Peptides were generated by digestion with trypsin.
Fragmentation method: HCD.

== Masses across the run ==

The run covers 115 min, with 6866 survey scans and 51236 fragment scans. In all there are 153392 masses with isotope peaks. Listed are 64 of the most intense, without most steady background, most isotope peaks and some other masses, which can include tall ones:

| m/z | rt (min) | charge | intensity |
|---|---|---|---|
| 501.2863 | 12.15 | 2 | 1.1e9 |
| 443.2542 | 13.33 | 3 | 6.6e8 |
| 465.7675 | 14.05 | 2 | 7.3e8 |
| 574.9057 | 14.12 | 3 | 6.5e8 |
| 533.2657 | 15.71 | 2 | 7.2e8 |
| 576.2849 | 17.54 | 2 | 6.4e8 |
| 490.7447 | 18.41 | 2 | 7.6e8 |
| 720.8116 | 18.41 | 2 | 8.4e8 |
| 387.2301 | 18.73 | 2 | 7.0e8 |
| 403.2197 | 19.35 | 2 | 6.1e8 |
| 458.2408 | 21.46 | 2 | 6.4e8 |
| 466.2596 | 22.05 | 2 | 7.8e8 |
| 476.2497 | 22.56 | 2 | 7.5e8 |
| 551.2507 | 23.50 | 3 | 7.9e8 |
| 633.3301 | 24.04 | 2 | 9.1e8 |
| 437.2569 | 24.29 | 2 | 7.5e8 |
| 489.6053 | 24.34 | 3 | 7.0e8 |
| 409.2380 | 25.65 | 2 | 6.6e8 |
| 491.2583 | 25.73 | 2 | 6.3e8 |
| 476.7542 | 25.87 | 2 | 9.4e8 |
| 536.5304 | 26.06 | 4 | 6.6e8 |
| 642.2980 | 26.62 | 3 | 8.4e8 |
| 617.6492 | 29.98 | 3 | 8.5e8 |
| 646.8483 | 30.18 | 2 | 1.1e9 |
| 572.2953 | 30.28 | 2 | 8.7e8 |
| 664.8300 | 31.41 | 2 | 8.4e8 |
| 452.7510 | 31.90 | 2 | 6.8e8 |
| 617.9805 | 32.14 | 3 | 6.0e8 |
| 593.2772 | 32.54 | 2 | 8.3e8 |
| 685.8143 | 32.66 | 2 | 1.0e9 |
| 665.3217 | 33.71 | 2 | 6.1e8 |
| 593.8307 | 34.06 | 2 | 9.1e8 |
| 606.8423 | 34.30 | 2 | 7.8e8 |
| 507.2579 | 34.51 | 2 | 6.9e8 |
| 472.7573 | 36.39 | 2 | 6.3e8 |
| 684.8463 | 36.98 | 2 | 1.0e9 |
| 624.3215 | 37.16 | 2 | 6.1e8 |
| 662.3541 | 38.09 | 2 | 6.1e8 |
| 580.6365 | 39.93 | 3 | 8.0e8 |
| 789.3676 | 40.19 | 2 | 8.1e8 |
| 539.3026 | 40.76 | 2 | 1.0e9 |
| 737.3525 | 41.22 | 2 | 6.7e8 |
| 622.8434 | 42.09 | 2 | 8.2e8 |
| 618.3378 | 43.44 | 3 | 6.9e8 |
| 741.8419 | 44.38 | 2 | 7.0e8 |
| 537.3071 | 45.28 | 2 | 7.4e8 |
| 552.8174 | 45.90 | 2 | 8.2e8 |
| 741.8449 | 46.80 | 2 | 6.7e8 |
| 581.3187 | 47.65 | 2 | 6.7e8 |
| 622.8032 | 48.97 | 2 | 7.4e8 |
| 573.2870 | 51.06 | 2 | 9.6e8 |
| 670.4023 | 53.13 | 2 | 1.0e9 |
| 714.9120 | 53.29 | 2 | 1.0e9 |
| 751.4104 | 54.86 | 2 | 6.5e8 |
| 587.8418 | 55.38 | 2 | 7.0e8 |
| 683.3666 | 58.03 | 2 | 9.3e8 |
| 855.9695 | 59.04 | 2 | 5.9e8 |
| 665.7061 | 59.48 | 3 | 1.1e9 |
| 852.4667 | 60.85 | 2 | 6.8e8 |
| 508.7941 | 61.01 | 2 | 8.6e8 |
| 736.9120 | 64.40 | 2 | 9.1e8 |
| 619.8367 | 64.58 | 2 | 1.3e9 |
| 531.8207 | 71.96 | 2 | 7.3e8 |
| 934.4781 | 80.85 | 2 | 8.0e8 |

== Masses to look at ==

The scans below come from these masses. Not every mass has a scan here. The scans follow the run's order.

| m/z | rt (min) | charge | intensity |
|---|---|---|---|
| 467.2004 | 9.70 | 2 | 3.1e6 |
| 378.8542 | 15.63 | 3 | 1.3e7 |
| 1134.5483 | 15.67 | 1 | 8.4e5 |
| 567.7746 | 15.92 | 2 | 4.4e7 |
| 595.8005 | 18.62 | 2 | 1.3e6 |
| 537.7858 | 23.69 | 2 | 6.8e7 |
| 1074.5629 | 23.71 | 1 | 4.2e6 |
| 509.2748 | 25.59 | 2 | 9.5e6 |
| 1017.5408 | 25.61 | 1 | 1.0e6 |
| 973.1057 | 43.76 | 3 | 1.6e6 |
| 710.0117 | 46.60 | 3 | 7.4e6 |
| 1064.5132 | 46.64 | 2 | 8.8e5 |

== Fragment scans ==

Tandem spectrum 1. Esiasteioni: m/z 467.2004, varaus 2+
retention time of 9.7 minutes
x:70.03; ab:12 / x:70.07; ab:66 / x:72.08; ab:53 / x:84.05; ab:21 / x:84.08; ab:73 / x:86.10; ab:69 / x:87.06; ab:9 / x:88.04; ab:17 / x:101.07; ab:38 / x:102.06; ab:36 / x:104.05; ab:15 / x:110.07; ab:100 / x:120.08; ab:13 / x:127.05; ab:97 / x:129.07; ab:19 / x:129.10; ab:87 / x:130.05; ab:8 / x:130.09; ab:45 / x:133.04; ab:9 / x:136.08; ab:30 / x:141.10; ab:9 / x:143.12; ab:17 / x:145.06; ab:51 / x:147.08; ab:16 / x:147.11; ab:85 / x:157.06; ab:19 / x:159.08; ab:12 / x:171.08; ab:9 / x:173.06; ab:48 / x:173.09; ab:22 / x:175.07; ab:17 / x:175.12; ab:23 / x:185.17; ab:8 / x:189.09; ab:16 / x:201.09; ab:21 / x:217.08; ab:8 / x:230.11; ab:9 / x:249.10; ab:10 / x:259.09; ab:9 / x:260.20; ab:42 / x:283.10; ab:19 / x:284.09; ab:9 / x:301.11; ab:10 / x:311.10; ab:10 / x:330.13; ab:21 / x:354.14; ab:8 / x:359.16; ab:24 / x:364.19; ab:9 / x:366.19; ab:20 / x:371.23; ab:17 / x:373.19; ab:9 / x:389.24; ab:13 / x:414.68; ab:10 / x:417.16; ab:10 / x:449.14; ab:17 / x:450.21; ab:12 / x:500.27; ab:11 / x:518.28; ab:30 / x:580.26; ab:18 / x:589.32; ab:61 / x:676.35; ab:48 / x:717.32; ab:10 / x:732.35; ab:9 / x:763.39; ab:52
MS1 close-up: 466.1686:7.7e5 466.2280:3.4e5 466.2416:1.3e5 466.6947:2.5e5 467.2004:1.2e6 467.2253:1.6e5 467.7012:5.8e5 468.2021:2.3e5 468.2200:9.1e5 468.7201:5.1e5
Fragment annotation:
84.05 immonium E-18
84.08 immonium K-17
86.10 immonium L/I
102.06 immonium E
110.07 immonium H
129.10 y(1)-18
130.09 y(1)-17
133.04 immonium C(cam)
147.11 y(1)
189.09 a(2)
217.08 b(2)
260.20 y(2)
354.14 b(3)
359.16 y(5)(2+)
414.68 y(6)-18(2+)
580.26 y(4)
717.32 y(5)
Match: SEHC[Carbamidomethyl]C[Carbamidomethyl]IK (80%); none of these (20%)

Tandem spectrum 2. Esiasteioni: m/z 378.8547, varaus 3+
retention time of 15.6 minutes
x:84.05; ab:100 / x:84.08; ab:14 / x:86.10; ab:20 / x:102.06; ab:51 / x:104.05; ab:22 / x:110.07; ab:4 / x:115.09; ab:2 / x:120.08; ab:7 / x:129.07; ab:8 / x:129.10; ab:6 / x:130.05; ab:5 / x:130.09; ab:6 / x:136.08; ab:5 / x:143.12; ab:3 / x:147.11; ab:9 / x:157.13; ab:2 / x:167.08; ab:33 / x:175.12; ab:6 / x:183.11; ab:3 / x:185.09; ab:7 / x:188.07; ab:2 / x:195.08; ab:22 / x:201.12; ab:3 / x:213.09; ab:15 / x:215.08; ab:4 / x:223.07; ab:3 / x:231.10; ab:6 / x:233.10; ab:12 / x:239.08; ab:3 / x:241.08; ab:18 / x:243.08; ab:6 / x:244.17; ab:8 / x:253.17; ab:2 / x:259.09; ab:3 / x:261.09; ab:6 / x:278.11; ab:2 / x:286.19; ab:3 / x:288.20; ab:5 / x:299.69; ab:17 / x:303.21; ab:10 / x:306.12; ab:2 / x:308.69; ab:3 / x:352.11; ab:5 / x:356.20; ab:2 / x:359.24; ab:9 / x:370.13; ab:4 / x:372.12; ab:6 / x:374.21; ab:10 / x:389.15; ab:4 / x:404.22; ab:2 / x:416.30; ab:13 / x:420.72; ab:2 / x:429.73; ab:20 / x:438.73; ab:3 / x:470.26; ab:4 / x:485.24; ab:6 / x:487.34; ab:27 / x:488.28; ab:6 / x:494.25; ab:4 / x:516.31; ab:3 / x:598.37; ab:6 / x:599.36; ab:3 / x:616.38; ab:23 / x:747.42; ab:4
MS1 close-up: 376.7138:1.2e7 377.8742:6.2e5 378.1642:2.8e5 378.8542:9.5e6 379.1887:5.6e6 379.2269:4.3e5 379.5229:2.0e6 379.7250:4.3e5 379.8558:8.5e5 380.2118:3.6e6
Fragment annotation:
84.05 immonium E-18
84.08 immonium K-17
86.10 immonium L/I
102.06 a(1)
104.05 immonium M
129.10 y(1)-18
130.09 y(1)-17
147.11 y(1)
231.10 a(2)
233.10 int. EM-28
241.08 b(2)-18
243.08 int. EM-18
244.17 y(4)(2+)
259.09 b(2)
261.09 int. EM
286.19 y(2)-17
299.69 y(5)-18(2+)
303.21 y(2)
308.69 y(5)(2+)
370.13 b(3)-18
374.21 y(6)(2+)
416.30 y(3)
429.73 y(7)-18(2+)
438.73 y(7)(2+)
487.34 y(4)
494.25 y(8)-18(2+)
598.37 y(5)-18
616.38 y(5)
747.42 y(6)
Match: EEEMEALRK (99%)

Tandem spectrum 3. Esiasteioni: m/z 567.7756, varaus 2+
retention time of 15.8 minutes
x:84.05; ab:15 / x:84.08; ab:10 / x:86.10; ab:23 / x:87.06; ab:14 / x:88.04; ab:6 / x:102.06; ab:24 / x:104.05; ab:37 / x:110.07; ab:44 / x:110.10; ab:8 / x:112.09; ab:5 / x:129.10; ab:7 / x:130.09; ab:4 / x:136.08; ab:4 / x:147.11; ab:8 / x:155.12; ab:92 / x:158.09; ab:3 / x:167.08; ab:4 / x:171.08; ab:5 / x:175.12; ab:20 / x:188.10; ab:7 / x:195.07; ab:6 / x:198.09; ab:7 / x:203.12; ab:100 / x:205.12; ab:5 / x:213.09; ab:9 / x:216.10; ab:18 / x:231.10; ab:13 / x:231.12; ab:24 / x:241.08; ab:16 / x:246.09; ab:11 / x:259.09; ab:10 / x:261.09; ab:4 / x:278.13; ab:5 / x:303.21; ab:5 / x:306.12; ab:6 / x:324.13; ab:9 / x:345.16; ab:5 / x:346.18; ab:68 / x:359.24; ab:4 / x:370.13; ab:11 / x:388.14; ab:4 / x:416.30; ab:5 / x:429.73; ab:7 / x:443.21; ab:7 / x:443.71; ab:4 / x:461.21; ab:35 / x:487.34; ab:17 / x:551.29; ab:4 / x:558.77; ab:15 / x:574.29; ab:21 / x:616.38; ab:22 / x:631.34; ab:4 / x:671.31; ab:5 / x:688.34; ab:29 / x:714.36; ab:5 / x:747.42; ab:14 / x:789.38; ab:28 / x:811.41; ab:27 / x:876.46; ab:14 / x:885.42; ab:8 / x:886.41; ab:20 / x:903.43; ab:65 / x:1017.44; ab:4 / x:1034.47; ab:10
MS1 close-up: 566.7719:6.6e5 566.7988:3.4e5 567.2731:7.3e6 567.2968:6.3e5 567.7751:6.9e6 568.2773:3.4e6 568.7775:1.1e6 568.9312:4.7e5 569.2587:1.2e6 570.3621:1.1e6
Same neutral mass as scan 2, at another charge and at about the same time. Recurring here: that scan's b(2), y(1), y(2), y(3), y(4), y(5) and y(6).
Fragment annotation:
84.05 immonium E-18
84.08 immonium K-17
86.10 immonium L/I
102.06 a(1)
104.05 immonium M
112.09 immonium R-17
129.10 y(1)-18
130.09 y(1)-17
147.11 y(1)
231.10 a(2)
241.08 b(2)-18
259.09 b(2)
303.21 y(2)
370.13 b(3)-18
388.14 b(3)
416.30 y(3)
429.73 y(7)-18(2+)
487.34 y(4)
558.77 parent-18(2+)
616.38 y(5)
747.42 y(6)
876.46 y(7)
Match: EEEMEALRK (99%)
Probably co-isolated: VMNTNIDGNR [z=2] - y(1) 175.12, b(2) 231.12, b(3) 345.16, y(3) 346.18, y(4) 461.21, y(5) 574.29, y(6) 688.34, y(7) 789.38, y(8) 903.43, y(9) 1034.47

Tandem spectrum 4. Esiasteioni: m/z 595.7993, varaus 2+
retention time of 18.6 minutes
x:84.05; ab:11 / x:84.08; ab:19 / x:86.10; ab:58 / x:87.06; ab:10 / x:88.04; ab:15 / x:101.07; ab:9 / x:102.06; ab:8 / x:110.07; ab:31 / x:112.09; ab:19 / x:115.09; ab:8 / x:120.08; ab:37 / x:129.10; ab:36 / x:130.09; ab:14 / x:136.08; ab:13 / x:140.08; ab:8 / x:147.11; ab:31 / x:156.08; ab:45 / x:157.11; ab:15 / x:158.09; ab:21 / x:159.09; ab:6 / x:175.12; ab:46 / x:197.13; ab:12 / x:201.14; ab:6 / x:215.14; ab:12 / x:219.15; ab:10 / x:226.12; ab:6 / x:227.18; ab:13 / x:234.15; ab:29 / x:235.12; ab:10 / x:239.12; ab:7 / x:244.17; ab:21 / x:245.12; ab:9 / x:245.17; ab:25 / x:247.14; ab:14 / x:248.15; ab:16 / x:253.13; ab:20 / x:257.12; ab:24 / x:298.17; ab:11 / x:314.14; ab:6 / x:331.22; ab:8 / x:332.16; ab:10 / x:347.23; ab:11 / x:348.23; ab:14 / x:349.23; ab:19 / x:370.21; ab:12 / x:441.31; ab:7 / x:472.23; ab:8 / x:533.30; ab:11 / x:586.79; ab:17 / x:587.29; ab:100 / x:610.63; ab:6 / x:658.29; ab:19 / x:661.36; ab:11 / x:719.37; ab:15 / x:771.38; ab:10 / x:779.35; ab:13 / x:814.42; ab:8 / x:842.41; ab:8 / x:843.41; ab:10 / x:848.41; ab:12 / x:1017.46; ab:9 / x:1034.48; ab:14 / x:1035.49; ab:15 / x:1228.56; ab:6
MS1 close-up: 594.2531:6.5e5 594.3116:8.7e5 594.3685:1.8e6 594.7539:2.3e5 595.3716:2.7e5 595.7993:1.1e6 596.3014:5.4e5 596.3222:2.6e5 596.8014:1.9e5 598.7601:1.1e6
Fragment annotation:
84.05 immonium E-18
86.10 immonium L/I
102.06 immonium E
112.09 immonium R-17
157.11 y(1)-18
158.09 y(1)-17
159.09 immonium W
175.12 y(1)
245.12 y(2)-17
332.16 y(3)-17
472.23 b(3)
533.30 y(5)
586.79 parent-18(2+)
587.29 parent-17(2+)
658.29 b(5)
719.37 y(7)
771.38 b(6)
814.42 a(7)
842.41 b(7)
848.41 y(8)
1017.46 y(9)-17
1034.48 y(9)
1035.49 y(9) isotope
Match: RWEGELASSR (99%)

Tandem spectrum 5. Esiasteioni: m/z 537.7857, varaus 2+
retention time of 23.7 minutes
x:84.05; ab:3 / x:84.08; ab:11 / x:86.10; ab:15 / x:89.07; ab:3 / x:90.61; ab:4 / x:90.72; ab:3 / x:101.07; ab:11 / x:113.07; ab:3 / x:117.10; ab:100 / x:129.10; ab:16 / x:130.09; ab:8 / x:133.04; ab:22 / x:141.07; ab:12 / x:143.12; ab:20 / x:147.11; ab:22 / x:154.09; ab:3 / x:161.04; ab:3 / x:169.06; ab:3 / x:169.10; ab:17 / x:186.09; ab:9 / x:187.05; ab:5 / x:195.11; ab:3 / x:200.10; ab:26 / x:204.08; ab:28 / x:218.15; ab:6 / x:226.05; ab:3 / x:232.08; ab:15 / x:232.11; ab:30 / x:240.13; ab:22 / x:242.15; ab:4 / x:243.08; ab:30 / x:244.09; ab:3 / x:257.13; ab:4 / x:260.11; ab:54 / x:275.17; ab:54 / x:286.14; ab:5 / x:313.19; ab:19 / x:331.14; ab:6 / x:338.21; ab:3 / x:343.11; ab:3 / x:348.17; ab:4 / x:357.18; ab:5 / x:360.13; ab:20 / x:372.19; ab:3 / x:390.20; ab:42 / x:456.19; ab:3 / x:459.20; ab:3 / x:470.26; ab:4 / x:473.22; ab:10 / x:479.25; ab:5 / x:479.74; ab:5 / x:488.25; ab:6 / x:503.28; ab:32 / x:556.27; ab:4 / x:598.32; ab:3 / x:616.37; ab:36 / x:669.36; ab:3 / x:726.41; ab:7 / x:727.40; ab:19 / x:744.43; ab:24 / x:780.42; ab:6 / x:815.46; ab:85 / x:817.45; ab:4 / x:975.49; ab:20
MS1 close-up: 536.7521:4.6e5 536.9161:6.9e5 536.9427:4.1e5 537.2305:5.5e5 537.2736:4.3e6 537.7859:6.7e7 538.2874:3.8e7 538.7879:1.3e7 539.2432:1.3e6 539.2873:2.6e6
Fragment annotation:
84.05 immonium Q-17
84.08 immonium K-17
86.10 immonium L/I
101.07 immonium Q
129.10 y(1)-18
130.09 y(1)-17
133.04 immonium C(cam)
147.11 y(1)
200.10 int. AQ
204.08 int. C[Carbamidomethyl]A-28
218.15 y(2)
232.08 int. C[Carbamidomethyl]A
232.11 a(2)
242.15 int. QL
244.09 int. DGA
260.11 b(2)
275.17 y(3)
286.14 int. IDG
313.19 int. AQL
331.14 b(3)
357.18 int. IDGA
360.13 int. C[Carbamidomethyl]AQ
372.19 y(4)-18
390.20 y(4)
459.20 b(4)
470.26 int. QLID
473.22 int. C[Carbamidomethyl]AQL
479.25 y(9)-18(2+)
479.74 y(9)-17(2+)
488.25 y(9)(2+)
503.28 y(5)
616.37 y(6)
726.41 y(7)-18
727.40 y(7)-17
744.43 y(7)
815.46 y(8)
975.49 y(9)
Match: VC[Carbamidomethyl]AQLIDGAK (99%)

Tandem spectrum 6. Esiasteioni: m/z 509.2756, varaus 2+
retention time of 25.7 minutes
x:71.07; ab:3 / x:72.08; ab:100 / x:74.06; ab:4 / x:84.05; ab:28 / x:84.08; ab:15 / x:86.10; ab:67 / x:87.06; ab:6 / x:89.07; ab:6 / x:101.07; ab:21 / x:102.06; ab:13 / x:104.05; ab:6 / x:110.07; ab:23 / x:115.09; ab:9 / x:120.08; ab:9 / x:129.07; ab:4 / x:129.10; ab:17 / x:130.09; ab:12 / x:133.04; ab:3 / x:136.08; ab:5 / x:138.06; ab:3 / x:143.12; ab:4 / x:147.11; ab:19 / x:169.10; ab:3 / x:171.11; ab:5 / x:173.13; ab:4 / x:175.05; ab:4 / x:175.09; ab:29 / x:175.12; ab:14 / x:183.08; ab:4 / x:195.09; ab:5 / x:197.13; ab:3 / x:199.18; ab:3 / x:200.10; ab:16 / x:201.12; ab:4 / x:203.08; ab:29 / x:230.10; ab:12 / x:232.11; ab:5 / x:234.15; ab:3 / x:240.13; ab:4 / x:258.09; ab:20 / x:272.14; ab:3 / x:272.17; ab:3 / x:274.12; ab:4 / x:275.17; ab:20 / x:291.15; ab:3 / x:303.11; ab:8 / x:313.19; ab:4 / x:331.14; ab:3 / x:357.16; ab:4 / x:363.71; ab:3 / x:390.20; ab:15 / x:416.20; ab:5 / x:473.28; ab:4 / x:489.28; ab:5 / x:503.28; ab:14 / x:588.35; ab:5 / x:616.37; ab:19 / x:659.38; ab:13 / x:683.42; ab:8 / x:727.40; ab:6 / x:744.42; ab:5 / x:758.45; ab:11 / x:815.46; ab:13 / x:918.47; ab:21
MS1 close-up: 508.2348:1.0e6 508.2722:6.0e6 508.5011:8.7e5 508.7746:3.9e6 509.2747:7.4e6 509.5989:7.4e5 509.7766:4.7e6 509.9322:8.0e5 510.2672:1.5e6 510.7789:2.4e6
Relative to scan 5, this peptide measures about 57.02 Da lighter. Recurring here: scan 5's y(1), y(3), y(4), y(5), y(6), y(7) and y(8). Shifted by that mass: scan 5's b(2) to 203.08, b(3) to 274.12, y(9) to 918.47.
Fragment annotation:
72.08 immonium V
84.05 immonium Q-17
84.08 immonium K-17
86.10 immonium L/I
101.07 immonium Q
129.07 int. GA
129.10 y(1)-18
130.09 y(1)-17
147.11 y(1)
175.05 int. CA
175.09 a(2)
200.10 int. AQ
201.12 y(2)-17
203.08 b(2)
274.12 b(3)
275.17 y(3)
303.11 int. CAQ
313.19 int. AQL
363.71 y(7)-18(2+)
390.20 y(4)
416.20 int. CAQL
503.28 y(5)
616.37 y(6)
727.40 y(7)-17
744.42 y(7)
815.46 y(8)
918.47 y(9)
Match: VCAQLIDGAK (99%)

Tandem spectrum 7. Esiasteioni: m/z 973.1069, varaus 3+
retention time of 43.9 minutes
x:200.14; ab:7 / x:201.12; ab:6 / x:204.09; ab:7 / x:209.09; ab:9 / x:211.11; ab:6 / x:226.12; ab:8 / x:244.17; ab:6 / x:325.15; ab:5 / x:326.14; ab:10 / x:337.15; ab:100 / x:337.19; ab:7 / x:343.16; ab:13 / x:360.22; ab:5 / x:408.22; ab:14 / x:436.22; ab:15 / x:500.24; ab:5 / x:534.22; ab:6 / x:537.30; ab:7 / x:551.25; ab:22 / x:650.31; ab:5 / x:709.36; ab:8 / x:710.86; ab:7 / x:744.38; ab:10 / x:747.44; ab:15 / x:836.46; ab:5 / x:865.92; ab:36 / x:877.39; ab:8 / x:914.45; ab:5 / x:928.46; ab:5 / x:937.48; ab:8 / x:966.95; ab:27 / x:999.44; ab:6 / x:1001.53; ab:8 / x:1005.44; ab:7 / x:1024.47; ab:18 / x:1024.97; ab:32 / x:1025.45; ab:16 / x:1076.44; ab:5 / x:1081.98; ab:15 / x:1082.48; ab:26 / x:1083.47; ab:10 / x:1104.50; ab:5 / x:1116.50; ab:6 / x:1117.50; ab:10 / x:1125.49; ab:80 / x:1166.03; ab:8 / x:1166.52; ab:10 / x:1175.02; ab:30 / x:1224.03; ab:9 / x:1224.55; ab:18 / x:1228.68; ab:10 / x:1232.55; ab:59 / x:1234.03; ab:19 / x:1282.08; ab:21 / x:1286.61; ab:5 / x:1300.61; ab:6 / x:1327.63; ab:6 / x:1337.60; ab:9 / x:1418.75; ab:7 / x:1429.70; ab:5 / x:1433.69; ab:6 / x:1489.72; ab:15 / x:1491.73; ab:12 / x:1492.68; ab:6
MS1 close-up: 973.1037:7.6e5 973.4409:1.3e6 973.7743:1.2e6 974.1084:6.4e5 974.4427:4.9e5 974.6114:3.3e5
Fragment annotation:
209.09 b(2)-18
226.12 int. PQ
337.15 b(3)-18
343.16 int. QVD
436.22 b(4)-18
500.24 int. EQEL
551.25 b(5)-18
650.31 b(6)-18
744.38 y(12)(2+)
865.92 y(14)(2+)
966.95 y(16)(2+)
1024.47 y(17)(2+)
1024.97 y(17)(2+) isotope
1081.98 y(18)(2+)
1082.48 y(18)(2+) isotope
1116.50 y(19)-18(2+)
1125.49 y(19)(2+)
1166.03 y(20)-18(2+)
1166.52 y(20)-17(2+)
1175.02 y(20)(2+)
1224.03 y(21)-17(2+)
1232.55 y(21)(2+)
1282.08 y(22)(2+)
1300.61 y(10)-17
1337.60 y(23)-17(2+)
Match: EPQVDVSDDSDNEAVEQELTEEQRR (90%)

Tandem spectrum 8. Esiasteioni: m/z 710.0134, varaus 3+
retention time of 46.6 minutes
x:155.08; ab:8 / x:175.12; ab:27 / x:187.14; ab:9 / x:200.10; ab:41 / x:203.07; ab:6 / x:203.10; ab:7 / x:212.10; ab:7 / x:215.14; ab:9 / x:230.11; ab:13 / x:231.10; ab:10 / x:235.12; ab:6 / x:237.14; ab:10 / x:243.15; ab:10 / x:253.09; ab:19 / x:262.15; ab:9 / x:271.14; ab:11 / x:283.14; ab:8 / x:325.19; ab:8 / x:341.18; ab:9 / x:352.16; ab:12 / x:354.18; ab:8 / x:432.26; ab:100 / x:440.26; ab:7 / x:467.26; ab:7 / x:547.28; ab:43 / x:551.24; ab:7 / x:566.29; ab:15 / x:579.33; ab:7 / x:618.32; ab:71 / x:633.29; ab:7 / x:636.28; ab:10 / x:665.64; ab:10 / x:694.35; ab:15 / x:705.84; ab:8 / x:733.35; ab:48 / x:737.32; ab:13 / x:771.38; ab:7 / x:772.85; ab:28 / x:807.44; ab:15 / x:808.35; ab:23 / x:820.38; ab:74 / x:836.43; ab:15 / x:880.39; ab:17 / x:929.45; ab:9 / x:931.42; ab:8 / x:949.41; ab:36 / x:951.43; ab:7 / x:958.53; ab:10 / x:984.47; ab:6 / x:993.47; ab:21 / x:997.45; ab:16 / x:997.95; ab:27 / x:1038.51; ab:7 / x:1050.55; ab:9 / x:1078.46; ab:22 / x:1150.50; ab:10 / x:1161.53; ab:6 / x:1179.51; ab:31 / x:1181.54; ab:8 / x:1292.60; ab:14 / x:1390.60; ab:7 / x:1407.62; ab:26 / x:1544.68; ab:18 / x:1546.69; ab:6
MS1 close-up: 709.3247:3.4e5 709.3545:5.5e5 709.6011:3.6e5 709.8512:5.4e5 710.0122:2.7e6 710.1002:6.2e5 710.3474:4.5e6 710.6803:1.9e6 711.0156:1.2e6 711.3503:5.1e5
Fragment annotation:
175.12 y(1)
187.14 int. TI-28
200.10 b(3)
203.07 int. SD
203.10 int. TE-28
212.10 int. GAT-18
215.14 int. TI
230.11 int. GAT
231.10 int. TE
237.14 int. VH
253.09 int. HD
271.14 b(4)
352.16 int. VHD
354.18 b(5)-18
432.26 y(4)
467.26 b(6)-18
547.28 y(5)
618.32 y(6)
733.35 y(7)
772.85 y(14)(2+)
820.38 y(8)
836.43 b(9)
929.45 y(17)(2+)
984.47 y(19)-18(2+)
993.47 y(19)(2+)
1050.55 b(11)
1078.46 y(10)
1179.51 y(11)
1292.60 y(12)
1390.60 y(13)-17
1407.62 y(13)
1544.68 y(14)
Match: AAGATIVHDITEESDADGSIR (99%)

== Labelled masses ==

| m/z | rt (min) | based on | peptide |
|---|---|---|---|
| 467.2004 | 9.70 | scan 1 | SEHC[Carbamidomethyl]C[Carbamidomethyl]IK (uncertain) |
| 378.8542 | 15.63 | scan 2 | EEEMEALRK |
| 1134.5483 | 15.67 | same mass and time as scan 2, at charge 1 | EEEMEALRK |
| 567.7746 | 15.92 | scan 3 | EEEMEALRK |
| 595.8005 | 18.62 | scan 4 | RWEGELASSR |
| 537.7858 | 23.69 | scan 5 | VC[Carbamidomethyl]AQLIDGAK |
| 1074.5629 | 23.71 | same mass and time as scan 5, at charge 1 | VC[Carbamidomethyl]AQLIDGAK |
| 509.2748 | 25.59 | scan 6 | VCAQLIDGAK |
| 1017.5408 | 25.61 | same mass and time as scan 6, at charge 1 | VCAQLIDGAK |
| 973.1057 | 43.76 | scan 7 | EPQVDVSDDSDNEAVEQELTEEQRR |
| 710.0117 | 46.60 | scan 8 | AAGATIVHDITEESDADGSIR |
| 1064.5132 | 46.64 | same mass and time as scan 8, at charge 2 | AAGATIVHDITEESDADGSIR |